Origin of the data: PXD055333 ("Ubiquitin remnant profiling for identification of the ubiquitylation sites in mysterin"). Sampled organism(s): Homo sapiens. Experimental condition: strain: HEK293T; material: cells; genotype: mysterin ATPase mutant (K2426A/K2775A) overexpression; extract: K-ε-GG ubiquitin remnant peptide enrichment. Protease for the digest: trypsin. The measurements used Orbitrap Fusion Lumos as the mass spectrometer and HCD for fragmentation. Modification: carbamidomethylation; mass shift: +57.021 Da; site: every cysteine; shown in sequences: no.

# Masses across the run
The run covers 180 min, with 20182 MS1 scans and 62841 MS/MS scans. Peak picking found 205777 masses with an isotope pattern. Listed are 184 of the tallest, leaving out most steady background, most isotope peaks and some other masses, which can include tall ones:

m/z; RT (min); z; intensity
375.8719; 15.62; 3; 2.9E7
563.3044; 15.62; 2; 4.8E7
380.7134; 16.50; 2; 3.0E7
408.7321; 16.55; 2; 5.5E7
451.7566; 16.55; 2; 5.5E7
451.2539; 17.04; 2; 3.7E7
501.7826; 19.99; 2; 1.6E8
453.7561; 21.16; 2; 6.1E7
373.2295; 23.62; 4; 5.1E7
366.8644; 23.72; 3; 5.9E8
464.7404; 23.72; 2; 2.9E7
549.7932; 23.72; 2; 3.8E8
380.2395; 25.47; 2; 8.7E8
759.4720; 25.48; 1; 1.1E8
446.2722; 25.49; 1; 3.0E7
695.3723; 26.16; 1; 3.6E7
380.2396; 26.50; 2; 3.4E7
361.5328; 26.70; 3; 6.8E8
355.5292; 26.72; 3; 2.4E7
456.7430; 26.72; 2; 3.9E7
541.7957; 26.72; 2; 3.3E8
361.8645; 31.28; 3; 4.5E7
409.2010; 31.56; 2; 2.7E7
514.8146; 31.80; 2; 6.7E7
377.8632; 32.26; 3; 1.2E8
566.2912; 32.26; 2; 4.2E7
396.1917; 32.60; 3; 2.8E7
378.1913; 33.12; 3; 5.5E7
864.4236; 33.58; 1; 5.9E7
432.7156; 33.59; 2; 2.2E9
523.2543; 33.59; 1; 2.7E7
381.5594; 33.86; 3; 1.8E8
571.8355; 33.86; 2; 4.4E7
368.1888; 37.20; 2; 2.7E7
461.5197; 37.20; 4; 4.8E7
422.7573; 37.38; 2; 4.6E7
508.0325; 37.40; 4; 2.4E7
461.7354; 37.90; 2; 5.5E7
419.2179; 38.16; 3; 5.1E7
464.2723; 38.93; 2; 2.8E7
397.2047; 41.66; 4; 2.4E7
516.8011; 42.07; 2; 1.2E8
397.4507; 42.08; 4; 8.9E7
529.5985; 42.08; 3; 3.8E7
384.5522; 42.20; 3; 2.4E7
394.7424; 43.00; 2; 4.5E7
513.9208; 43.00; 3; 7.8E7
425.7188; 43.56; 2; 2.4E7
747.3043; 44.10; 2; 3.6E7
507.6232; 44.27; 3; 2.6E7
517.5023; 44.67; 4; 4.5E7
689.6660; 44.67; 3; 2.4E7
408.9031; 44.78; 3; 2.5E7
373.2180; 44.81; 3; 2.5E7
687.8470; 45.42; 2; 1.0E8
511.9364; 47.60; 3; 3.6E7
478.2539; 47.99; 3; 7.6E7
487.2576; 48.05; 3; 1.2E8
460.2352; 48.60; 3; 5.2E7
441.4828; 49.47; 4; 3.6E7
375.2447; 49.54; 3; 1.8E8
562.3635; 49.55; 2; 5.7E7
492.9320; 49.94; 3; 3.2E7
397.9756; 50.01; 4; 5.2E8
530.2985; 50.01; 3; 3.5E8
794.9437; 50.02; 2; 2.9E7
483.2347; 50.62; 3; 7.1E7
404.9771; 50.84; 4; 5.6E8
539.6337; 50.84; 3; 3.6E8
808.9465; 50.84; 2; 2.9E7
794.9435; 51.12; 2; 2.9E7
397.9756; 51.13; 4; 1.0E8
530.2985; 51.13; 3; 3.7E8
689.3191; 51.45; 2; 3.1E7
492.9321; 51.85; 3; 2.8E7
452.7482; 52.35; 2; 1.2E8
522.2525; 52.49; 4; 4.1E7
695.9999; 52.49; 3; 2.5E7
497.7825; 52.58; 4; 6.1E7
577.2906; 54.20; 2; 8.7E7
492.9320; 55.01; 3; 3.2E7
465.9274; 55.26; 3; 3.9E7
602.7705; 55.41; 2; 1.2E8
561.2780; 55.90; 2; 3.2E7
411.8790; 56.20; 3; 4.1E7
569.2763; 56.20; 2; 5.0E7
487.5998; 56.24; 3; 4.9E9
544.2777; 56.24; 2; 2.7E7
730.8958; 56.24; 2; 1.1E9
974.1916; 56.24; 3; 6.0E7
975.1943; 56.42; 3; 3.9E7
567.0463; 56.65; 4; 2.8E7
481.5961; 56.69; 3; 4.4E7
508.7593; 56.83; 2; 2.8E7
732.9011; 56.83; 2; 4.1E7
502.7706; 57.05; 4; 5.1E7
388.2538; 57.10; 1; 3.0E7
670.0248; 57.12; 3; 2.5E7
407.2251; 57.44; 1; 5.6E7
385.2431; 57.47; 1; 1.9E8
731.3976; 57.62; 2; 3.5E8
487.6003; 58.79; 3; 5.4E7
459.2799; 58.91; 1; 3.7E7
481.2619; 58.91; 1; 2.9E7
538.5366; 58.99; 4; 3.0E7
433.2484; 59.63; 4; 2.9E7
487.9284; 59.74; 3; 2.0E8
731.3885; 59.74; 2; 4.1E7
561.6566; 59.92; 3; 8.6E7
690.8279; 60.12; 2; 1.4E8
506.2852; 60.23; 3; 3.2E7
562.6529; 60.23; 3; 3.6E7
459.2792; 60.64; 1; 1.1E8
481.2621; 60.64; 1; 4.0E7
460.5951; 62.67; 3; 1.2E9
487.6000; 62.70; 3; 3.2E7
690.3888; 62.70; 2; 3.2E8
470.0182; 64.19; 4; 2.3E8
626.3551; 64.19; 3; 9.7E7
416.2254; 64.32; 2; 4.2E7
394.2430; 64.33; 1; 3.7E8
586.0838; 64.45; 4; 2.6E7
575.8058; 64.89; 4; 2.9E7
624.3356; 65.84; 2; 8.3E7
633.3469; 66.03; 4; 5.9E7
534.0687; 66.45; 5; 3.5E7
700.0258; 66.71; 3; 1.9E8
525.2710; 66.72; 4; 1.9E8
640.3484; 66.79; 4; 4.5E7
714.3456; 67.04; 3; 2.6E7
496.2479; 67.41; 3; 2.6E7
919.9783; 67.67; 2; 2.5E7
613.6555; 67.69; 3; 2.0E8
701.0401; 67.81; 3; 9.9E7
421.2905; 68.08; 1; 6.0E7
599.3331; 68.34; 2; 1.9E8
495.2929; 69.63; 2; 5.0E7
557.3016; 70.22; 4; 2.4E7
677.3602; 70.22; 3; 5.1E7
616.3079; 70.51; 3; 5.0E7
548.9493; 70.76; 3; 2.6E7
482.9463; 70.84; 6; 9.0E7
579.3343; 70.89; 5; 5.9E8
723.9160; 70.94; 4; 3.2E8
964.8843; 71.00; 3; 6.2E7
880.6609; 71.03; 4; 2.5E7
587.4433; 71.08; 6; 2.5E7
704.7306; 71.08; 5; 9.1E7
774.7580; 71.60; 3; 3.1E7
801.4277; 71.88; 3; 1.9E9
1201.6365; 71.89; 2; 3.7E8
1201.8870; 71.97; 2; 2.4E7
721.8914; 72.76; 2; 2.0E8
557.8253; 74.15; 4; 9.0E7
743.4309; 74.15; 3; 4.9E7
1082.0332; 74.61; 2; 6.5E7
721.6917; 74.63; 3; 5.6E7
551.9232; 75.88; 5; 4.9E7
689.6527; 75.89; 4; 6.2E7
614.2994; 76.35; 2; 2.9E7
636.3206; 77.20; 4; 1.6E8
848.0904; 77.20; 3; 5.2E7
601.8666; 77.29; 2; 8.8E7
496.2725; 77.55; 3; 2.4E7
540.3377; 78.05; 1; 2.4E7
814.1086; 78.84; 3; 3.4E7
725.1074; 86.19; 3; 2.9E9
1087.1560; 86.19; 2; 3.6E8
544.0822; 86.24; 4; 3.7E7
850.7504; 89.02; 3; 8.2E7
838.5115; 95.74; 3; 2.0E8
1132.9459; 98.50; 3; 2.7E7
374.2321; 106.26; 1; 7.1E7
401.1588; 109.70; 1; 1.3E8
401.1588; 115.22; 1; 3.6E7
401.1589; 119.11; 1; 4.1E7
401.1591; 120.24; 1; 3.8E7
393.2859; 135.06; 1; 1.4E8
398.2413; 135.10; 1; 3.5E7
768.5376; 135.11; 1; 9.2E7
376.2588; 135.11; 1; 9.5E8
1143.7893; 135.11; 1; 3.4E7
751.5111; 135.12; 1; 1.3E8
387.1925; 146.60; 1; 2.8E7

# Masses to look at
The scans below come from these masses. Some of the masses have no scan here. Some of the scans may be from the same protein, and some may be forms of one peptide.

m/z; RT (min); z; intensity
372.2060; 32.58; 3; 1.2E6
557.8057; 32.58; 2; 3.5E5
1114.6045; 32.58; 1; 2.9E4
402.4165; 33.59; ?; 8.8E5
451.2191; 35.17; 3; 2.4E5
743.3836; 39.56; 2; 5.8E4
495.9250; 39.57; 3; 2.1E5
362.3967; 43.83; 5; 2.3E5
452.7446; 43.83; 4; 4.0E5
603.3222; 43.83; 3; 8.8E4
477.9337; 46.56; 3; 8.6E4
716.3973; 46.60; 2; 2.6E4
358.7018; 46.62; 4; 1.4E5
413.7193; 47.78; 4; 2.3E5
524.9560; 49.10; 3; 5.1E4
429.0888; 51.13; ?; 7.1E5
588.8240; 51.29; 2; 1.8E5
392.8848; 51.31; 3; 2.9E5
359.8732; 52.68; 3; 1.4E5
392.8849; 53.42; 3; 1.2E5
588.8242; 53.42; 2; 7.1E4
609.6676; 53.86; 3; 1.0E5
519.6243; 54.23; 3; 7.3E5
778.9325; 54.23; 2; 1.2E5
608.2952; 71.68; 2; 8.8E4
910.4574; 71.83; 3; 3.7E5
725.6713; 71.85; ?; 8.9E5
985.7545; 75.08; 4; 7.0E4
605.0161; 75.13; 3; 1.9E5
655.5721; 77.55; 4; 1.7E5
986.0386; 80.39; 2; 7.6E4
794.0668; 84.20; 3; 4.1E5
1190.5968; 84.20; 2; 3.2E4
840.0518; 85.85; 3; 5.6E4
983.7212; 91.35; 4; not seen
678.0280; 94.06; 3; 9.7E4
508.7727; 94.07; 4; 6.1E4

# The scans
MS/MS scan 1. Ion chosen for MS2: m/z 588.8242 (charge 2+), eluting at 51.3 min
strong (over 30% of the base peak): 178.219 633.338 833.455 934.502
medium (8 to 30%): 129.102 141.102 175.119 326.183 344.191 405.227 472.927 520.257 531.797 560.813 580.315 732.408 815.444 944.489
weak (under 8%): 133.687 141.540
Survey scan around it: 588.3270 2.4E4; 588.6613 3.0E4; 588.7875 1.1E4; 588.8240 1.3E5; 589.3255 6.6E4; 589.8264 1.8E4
Proposed peptide: K[GG]TTVLDVMR - 99%
Source protein: Tubulin gamma-1 chain (TUBG1, P23258) (or a close relative)
Fragment annotation: 175.119 -> y1, 326.183 -> b2-H2O, 344.191 -> b2, 405.227 -> y3, 520.257 -> y4, 580.315 -> precursor-NH3^2, 633.338 -> y5, 732.408 -> y6, 815.444 -> y7-H2O, 833.455 -> y7, 934.502 -> y8

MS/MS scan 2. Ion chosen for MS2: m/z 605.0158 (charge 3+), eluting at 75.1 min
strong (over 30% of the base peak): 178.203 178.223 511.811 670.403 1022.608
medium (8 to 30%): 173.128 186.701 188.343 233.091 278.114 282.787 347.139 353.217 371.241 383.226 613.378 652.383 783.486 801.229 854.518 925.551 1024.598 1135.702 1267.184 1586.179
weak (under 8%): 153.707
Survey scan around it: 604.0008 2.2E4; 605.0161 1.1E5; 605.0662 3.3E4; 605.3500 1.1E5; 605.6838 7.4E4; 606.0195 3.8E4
Proposed peptide: YNSLSILPAALGK[GG]PVR - 99%
Source protein: Prostamide/prostaglandin F synthase (PRXL2B, Q8TBF2)
Fragment annotation: 278.114 -> b2, 347.139 -> b3-H2O, 353.217 -> int LPAA, 371.241 -> y3, 511.811 -> y9^2, 613.378 -> y4, 652.383 -> int PAALGK[GG], 670.403 -> y5, 783.486 -> y6, 854.518 -> y7, 925.551 -> y8, 1022.608 -> y9, 1135.702 -> y10

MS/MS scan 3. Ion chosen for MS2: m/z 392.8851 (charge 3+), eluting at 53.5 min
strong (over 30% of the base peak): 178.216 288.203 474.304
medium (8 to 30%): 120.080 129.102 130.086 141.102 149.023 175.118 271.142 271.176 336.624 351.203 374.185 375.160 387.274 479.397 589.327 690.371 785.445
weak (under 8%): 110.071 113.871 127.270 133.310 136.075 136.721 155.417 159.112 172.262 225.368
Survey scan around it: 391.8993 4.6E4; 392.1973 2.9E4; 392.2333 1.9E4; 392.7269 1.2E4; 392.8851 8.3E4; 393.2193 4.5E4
Proposed peptide: MK[GG]LTDSVLR - 99%
Source protein: WD repeat-containing protein 82 (WDR82, Q6UXN9)
Fragment annotation: 175.118 -> y1, 271.176 -> y2-NH3, 288.203 -> y2, 374.185 -> b2, 387.274 -> y3, 474.304 -> y4, 589.327 -> y5, 690.371 -> y6, 785.445 -> y7-H2O

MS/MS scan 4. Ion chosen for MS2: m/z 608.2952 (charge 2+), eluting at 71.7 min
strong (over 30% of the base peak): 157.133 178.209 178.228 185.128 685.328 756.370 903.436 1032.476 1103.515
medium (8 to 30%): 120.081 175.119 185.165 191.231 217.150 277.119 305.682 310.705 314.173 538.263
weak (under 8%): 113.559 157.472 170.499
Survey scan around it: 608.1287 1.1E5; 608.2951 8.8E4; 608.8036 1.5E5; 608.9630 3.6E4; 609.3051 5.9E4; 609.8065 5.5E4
Proposed peptide: unassigned

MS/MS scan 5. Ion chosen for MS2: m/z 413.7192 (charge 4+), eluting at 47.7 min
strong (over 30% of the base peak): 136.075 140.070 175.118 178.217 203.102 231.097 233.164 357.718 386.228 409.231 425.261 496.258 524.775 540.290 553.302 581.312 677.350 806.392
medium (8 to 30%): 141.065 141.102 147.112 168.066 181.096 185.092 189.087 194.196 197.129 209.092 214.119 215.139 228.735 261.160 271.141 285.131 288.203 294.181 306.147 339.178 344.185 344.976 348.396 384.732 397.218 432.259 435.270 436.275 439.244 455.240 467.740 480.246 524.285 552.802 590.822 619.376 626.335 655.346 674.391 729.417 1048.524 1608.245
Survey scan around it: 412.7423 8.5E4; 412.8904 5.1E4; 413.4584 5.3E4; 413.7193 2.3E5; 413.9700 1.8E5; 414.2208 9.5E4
Proposed peptide: TELFLK[GG]EHDHLR - 99%
Source protein: Golgi SNAP receptor complex member 1 (GOSR1, O95249)
Fragment annotation: 175.118 -> y1, 203.102 -> a2, 231.097 -> b2, 288.203 -> y2, 339.178 -> y5^2, 344.185 -> b3, 425.261 -> y3, 524.775 -> y7^2, 540.290 -> y4, 581.312 -> y8^2, 677.350 -> y5, 806.392 -> y6, 1048.524 -> y7

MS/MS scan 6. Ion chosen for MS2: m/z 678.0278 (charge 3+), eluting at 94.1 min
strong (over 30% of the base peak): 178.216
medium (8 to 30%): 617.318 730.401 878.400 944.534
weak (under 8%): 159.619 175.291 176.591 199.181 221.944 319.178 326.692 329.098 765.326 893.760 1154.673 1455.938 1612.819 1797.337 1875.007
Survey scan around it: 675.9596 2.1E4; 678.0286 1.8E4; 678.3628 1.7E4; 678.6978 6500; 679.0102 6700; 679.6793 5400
Proposed peptide: KMDADGFLPITLIASFHR - 90%
Source protein: La-related protein 1 (LARP1, Q6PKG0)
Fragment annotation: 617.318 -> y5, 730.401 -> y6, 765.326 -> b7, 944.534 -> y8, 1154.673 -> y10

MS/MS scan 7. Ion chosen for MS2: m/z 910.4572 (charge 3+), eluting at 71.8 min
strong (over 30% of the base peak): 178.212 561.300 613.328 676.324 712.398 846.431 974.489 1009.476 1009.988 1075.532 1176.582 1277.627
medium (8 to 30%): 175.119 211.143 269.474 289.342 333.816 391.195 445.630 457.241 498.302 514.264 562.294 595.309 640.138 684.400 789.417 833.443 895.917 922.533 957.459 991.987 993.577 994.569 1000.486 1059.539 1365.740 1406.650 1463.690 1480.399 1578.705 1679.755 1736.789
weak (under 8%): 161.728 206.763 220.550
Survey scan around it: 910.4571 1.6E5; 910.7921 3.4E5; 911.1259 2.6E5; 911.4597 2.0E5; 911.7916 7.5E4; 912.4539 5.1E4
Proposed peptide: VDK[GG]GVVPLAGTDGETTTQGLDGLSER - 99%
Source protein: Fructose-bisphosphate aldolase C (ALDOC, P09972)
Fragment annotation: 175.119 -> y1, 211.143 -> int PL, 391.195 -> y3, 457.241 -> b3, 498.302 -> int K[GG]GVV, 514.264 -> b4, 561.300 -> y5, 595.309 -> b5-H2O, 613.328 -> b5, 676.324 -> y6, 684.400 -> a6, 712.398 -> b6, 789.417 -> y7, 846.431 -> y8, 895.917 -> y18-NH3^2, 922.533 -> b8, 957.459 -> y9-NH3, 974.489 -> y9, 993.577 -> b9, 1000.486 -> y20-H2O^2, 1009.476 -> y20^2, 1075.532 -> y10, 1176.582 -> y11, 1277.627 -> y12, 1406.650 -> y13, 1463.690 -> y14, 1578.705 -> y15, 1679.755 -> y16, 1736.789 -> y17

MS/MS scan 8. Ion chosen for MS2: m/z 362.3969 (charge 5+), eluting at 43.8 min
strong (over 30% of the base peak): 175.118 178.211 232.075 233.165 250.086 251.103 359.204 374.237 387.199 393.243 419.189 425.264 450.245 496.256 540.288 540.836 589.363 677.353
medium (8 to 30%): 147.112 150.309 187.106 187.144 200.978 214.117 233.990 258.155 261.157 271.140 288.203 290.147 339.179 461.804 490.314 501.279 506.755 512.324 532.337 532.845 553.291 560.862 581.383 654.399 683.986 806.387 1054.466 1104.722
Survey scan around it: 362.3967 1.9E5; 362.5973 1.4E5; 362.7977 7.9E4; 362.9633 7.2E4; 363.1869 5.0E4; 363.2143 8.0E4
Against scan 5, this peptide measures about 156.10 Da heavier. The peaks in common include that scan's y1, y2, y3, y4, y5, y5^2 and y6. Moved by the same mass: scan 5's b2 to 387.199 (b3 here).
Proposed peptide: RTELFLK[GG]EHDHLR - 99%
Source protein: Golgi SNAP receptor complex member 1 (GOSR1, O95249)
Fragment annotation: 175.118 -> y1, 258.155 -> b2, 288.203 -> y2, 339.179 -> y5^2, 359.204 -> a3, 387.199 -> b3, 425.264 -> y3, 540.288 -> y4, 677.353 -> y5, 806.387 -> y6

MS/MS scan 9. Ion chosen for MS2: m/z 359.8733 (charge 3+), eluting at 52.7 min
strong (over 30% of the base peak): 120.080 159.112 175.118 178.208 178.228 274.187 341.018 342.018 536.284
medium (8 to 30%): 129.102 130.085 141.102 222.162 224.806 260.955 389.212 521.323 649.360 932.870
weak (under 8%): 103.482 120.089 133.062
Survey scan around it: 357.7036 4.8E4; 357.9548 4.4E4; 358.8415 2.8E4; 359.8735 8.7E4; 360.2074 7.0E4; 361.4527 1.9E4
Proposed peptide: SVK[GG]IFDVR - 99%
Source protein: Protein SEC13 homolog (SEC13, P55735)
Fragment annotation: 120.080 -> F immonium, 159.112 -> a2, 175.118 -> y1, 274.187 -> y2, 389.212 -> y3, 536.284 -> y4, 649.360 -> y5

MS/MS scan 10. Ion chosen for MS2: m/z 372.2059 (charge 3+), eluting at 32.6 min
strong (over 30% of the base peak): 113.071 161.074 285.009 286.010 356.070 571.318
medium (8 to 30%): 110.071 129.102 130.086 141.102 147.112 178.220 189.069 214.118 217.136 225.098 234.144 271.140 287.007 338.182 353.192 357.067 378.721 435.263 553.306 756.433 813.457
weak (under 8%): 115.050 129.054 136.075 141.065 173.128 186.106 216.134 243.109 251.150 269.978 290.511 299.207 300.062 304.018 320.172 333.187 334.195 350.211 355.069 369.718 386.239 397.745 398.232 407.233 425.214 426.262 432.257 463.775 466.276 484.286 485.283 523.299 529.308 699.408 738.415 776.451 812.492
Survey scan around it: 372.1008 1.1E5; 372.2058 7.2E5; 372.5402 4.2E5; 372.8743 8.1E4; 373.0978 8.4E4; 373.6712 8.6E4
Proposed peptide: GMLK[GG]SIHSK - 99%
Source protein: Golgi SNAP receptor complex member 1 (GOSR1, O95249)
Fragment annotation: 110.071 -> H immonium, 129.102 -> y1-H2O, 130.086 -> y1-NH3, 147.112 -> y1, 161.074 -> a2, 186.106 -> y3^2, 189.069 -> b2, 216.134 -> y2-H2O, 234.144 -> y2, 320.172 -> int SIH-H2O, 338.182 -> int SIH, 353.192 -> y3-H2O, 407.233 -> y6^2, 425.214 -> int SIHS, 463.775 -> y7^2, 466.276 -> y4-H2O, 484.286 -> y4, 553.306 -> y5-H2O, 571.318 -> y5, 813.457 -> y6

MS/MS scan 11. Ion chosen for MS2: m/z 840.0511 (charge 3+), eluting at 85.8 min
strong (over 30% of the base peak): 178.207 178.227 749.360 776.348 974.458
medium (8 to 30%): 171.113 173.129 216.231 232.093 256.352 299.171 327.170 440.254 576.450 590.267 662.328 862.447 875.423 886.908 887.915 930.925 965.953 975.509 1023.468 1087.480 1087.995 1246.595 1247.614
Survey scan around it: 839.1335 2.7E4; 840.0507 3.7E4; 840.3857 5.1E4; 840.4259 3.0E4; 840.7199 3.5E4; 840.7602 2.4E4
Proposed peptide: SGSIGAADSPENWEK[GG]VWDNWR - 90%
Source protein: Abasic site processing protein HMCES (HMCES, Q96FZ2)
Fragment annotation: 232.093 -> b3, 327.170 -> b4-H2O, 590.267 -> y4, 776.348 -> y5, 875.423 -> y6, 886.908 -> y12^2, 1023.468 -> y15^2, 1087.480 -> y17^2, 1246.595 -> y8

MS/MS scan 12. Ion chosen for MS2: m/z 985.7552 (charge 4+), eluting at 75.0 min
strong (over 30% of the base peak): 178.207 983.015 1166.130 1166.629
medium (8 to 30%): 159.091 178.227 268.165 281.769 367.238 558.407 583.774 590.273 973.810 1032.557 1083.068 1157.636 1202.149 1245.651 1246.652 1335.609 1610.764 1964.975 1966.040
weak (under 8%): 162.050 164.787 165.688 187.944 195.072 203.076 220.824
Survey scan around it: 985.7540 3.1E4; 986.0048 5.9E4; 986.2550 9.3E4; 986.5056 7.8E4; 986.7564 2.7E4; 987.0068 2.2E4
Proposed peptide: INNAHTIGCNAVSWAPAVVPGSLIDHPSGQKPNYIK[GG] - 30% / INNAHTIGCNAVSWAPAVVPGSLIDHPSGQK[GG]PNYIK - 30%
The doubt is over which residue is modified.
Source protein: Protein SEC13 homolog (SEC13, P55735), if the peptide is right
Fragment annotation (top candidate): 159.091 -> W immonium, 268.165 -> int PAV, 367.238 -> int PAVV, 583.774 -> b11^2, 983.015 -> y17^2, 1032.557 -> y18^2, 1166.130 -> y21^2, 1166.629 -> y21^2 M+1, 1245.651 -> y10, 1246.652 -> y10 M+1, 1335.609 -> b13-NH3

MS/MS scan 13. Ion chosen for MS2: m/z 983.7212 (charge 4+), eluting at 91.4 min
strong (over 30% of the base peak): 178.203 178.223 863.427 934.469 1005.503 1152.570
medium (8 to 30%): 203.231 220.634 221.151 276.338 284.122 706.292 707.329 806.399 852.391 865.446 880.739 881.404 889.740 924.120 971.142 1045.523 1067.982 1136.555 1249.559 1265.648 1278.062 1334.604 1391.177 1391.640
Proposed peptide: SPNCQGLMHLQGK[GG]PVCSFDPEGLIFAAGVNSEMVK - 60%
Source protein: WD repeat-containing protein 82 (WDR82, Q6UXN9), if the peptide is right
Fragment annotation: 284.122 -> int PEG, 707.329 -> y6, 806.399 -> y7, 863.427 -> y8, 889.740 -> b23^3, 934.469 -> y9, 1005.503 -> y10, 1152.570 -> y11, 1249.559 -> b11-NH3, 1265.648 -> y12

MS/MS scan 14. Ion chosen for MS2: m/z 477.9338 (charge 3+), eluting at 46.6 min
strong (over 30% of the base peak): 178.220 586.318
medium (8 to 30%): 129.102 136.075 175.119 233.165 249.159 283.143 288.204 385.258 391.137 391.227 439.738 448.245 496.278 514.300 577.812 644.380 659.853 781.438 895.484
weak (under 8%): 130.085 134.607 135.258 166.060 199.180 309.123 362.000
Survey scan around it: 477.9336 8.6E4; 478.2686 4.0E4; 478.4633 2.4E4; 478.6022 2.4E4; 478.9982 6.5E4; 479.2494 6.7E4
Proposed peptide: IFYINHNIK[GG]R - 99%
Source protein: E3 ubiquitin-protein ligase NEDD4 (NEDD4, P46934)
Fragment annotation: 136.075 -> Y immonium, 175.119 -> y1, 233.165 -> a2, 391.227 -> y5^2, 448.245 -> y6^2, 496.278 -> y7-NH3^2, 577.812 -> y8-NH3^2, 586.318 -> y8^2, 644.380 -> y4, 659.853 -> y9^2, 781.438 -> y5, 895.484 -> y6

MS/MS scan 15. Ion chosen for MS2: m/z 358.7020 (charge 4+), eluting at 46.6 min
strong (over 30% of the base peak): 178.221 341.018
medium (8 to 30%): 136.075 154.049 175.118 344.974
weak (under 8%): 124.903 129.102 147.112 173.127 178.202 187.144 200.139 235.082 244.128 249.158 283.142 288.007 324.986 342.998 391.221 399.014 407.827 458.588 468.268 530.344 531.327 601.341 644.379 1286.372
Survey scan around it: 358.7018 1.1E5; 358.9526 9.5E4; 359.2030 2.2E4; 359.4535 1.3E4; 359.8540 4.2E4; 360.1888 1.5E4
Same neutral mass as scan 14, in a different charge state and at about the same time. The peaks in common include that scan's y1, y4 and y5^2.
Proposed peptide: IFYINHNIK[GG]R - 90%
Source protein: E3 ubiquitin-protein ligase NEDD4 (NEDD4, P46934)
Fragment annotation: 136.075 -> Y immonium, 175.118 -> y1, 391.221 -> y5^2, 530.344 -> y3, 644.379 -> y4

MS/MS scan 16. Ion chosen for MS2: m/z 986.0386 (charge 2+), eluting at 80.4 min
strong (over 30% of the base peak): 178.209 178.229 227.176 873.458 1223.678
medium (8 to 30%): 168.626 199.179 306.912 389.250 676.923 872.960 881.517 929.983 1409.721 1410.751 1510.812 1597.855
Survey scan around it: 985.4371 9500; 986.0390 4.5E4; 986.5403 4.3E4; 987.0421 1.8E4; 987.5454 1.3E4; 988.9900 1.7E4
Proposed peptide: ILFSTWNLDHIIEK[GG]K - 80% / ILFSTWNLDHIIEKK[GG] - 10%
The doubt is over which residue is modified.
Source protein: DNA fragmentation factor subunit beta (DFFB, O76075)
Fragment annotation (top candidate): 199.179 -> a2, 227.176 -> b2, 389.250 -> y2, 872.960 -> y13^2, 873.458 -> y13^2 M+1, 881.517 -> y6, 1223.678 -> y9, 1510.812 -> y11, 1597.855 -> y12

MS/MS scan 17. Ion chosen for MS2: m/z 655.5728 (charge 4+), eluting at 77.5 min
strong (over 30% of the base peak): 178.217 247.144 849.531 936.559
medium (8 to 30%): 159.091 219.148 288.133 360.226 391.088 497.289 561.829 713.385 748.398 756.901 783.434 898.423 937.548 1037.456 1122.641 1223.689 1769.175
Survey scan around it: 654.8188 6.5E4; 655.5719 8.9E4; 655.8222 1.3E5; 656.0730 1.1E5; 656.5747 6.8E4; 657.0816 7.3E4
Proposed peptide: VFIWTCDDASSNTWSPK[GG]LLHK - 90%
Source protein: Protein SEC13 homolog (SEC13, P55735)
Fragment annotation: 159.091 -> W immonium, 219.148 -> a2, 247.144 -> b2, 288.133 -> int WT, 360.226 -> b3, 561.829 -> y8^2, 849.531 -> y6, 898.423 -> y15-NH3^2, 936.559 -> y7, 1122.641 -> y8, 1223.689 -> y9

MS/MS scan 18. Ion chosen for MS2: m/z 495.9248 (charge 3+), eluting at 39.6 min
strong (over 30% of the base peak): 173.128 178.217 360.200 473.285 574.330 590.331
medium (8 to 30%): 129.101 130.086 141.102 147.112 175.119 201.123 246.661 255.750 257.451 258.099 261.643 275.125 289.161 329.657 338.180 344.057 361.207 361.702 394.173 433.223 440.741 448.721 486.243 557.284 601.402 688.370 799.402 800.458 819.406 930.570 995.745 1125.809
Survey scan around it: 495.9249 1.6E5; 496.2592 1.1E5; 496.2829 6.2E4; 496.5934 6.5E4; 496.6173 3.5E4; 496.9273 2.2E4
Proposed peptide: SIHSK[GG]MNTLANR - 99%
Source protein: Golgi SNAP receptor complex member 1 (GOSR1, O95249)
Fragment annotation: 173.128 -> a2, 175.119 -> y1, 201.123 -> b2, 289.161 -> y2, 338.180 -> b3, 360.200 -> y3, 473.285 -> y4, 574.330 -> y5, 688.370 -> y6, 819.406 -> y7

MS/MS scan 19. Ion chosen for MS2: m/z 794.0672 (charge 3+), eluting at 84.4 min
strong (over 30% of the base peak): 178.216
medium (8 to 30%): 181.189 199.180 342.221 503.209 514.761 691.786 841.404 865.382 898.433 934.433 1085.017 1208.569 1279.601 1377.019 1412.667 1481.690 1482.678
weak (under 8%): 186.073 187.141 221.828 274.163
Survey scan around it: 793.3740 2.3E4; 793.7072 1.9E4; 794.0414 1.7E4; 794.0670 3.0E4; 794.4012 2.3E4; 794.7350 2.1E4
Proposed peptide: LIEETISIAMATK[GG]ENMTSQR - 90%
Source protein: Golgi SNAP receptor complex member 1 (GOSR1, O95249)
Fragment annotation: 199.180 -> a2, 841.404 -> y14^2, 865.382 -> y7, 1208.569 -> y9, 1279.601 -> y10, 1481.690 -> y12

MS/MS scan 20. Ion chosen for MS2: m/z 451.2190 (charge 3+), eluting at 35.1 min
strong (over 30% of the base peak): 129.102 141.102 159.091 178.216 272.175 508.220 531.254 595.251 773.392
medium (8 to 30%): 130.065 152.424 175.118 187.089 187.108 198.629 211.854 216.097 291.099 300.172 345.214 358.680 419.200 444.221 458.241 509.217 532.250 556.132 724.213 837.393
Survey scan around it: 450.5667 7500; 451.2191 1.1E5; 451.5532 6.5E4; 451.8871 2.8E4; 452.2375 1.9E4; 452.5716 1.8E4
Proposed peptide: IWSQK[GG]SGM[Oxidation]ER - 99%
Source protein: 4-trimethylaminobutyraldehyde dehydrogenase (ALDH9A1, P49189)
Fragment annotation: 159.091 -> W immonium, 175.118 -> y1, 272.175 -> a2, 300.172 -> b2, 419.200 -> y6^2, 444.221 -> y4-CH4SO, 458.241 -> int SQK[GG], 508.220 -> y4, 531.254 -> y5-CH4SO, 595.251 -> y5, 773.392 -> y6-CH4SO, 837.393 -> y6

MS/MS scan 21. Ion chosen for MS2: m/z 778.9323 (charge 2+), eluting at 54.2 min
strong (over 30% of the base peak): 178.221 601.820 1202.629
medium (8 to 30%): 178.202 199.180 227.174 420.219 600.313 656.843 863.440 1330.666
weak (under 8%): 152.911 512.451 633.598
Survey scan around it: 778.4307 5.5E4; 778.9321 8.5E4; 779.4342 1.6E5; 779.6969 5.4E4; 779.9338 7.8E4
Proposed peptide: LLQPK[GG]NVMVSTGR - 90%
Source protein: Tubulin gamma-1 chain (TUBG1, P23258) (or a close relative)
Fragment annotation: 199.180 -> a2, 227.174 -> b2, 420.219 -> y4, 601.820 -> y10^2, 656.843 -> y11-H2O^2, 863.440 -> y8, 1202.629 -> y10, 1330.666 -> y11

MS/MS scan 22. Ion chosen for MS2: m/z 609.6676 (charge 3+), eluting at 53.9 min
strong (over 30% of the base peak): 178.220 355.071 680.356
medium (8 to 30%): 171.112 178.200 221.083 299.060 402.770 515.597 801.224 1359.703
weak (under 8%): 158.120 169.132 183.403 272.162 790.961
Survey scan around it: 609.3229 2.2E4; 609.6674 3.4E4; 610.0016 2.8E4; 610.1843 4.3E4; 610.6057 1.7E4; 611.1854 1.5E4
Proposed peptide: AVTPVPTK[GG]TEEVSNLK - 45% / AVTPVPTKTEEVSNLK[GG] - 10%
The doubt is over which residue is modified.
Source protein: La-related protein 1 (LARP1, Q6PKG0), if the peptide is right
Fragment annotation (top candidate): 171.112 -> b2, 272.162 -> b3, 680.356 -> y11^2, 1359.703 -> y11

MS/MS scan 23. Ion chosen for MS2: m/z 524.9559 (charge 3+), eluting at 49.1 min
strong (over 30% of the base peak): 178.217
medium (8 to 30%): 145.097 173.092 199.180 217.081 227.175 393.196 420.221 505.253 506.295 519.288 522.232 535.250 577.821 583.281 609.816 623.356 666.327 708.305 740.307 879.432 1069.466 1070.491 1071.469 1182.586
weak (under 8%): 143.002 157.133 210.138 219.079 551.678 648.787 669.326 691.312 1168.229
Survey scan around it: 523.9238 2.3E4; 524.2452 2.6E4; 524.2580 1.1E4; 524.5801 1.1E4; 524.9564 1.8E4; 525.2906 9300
Relative to scan 21, this peptide measures about 16.00 Da heavier. Shared peaks include scan 21's b2 and y4. Moved by the same mass, divided by the ion's charge: that scan's y8 to 879.432, y10^2 to 609.816.
Proposed peptide: LLQPK[GG]NVM[Oxidation]VSTGR - 99%
Source protein: Tubulin gamma-1 chain (TUBG1, P23258) (or a close relative)
Fragment annotation: 199.180 -> a2, 227.175 -> b2, 420.221 -> y4, 519.288 -> y5, 577.821 -> y10-CH4SO^2, 609.816 -> y10^2, 666.327 -> y6, 879.432 -> y8

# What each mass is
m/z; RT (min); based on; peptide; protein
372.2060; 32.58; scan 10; GMLK[GG]SIHSK; GOSR1
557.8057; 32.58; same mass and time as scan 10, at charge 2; GMLK[GG]SIHSK; GOSR1
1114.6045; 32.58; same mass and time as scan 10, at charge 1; GMLK[GG]SIHSK; GOSR1
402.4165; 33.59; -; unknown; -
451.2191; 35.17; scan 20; IWSQK[GG]SGM[Oxidation]ER; ALDH9A1
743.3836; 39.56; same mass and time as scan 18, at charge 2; SIHSK[GG]MNTLANR; GOSR1
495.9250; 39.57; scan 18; SIHSK[GG]MNTLANR; GOSR1
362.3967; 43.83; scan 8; RTELFLK[GG]EHDHLR; GOSR1
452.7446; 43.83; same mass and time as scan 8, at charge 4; RTELFLK[GG]EHDHLR; GOSR1
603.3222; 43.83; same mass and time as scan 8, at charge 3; RTELFLK[GG]EHDHLR; GOSR1
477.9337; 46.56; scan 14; IFYINHNIK[GG]R; NEDD4
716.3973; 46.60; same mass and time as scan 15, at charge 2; IFYINHNIK[GG]R; NEDD4
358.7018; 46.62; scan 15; IFYINHNIK[GG]R; NEDD4
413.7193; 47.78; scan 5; TELFLK[GG]EHDHLR; GOSR1
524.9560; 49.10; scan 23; LLQPK[GG]NVM[Oxidation]VSTGR; TUBG1 (or a close relative)
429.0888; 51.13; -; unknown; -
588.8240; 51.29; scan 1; K[GG]TTVLDVMR; TUBG1 (or a close relative)
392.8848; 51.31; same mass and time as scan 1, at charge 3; K[GG]TTVLDVMR; TUBG1 (or a close relative)
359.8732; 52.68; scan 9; SVK[GG]IFDVR; SEC13
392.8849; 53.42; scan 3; MK[GG]LTDSVLR; WDR82
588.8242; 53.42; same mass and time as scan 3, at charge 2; MK[GG]LTDSVLR; WDR82
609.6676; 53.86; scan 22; AVTPVPTK[GG]TEEVSNLK (only a guess); LARP1, if the peptide is right
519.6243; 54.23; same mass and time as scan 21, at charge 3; LLQPK[GG]NVMVSTGR; TUBG1 (or a close relative)
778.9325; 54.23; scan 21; LLQPK[GG]NVMVSTGR; TUBG1 (or a close relative)
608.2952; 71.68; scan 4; unknown; -
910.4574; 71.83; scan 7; VDK[GG]GVVPLAGTDGETTTQGLDGLSER; ALDOC
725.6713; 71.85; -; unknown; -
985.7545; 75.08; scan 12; INNAHTIGCNAVSWAPAVVPGSLIDHPSGQKPNYIK[GG] (only a guess); SEC13, if the peptide is right
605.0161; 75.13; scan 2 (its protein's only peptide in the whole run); YNSLSILPAALGK[GG]PVR; PRXL2B (rests on one peptide)
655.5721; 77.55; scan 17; VFIWTCDDASSNTWSPK[GG]LLHK; SEC13
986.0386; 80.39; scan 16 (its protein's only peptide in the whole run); ILFSTWNLDHIIEK[GG]K (site uncertain); DFFB (rests on one peptide)
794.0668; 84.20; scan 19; LIEETISIAMATK[GG]ENMTSQR; GOSR1
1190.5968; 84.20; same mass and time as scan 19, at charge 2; LIEETISIAMATK[GG]ENMTSQR; GOSR1
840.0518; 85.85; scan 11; SGSIGAADSPENWEK[GG]VWDNWR; HMCES
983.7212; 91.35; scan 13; SPNCQGLMHLQGK[GG]PVCSFDPEGLIFAAGVNSEMVK (uncertain); WDR82, if the peptide is right
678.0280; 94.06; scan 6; KMDADGFLPITLIASFHR; LARP1
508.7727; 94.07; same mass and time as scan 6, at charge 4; KMDADGFLPITLIASFHR; LARP1

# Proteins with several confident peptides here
- Scans 1, 21 and 23: 2 peptides of Tubulin gamma-1 chain (TUBG1, P23258). These scans cover residues 287-295 and 297-309 of its 451 residues. Each could also come from a close relative.
- Scans 5, 8, 10, 18 and 19: 5 peptides of Golgi SNAP receptor complex member 1 (GOSR1, O95249). These scans cover residues 159-171 and 176-211 of its 250 residues.
- Scans 9 and 17: 2 peptides of Protein SEC13 homolog (SEC13, P55735). These scans cover residues 36-43 and 240-260 of its 322 residues. Scan 12 may belong here too.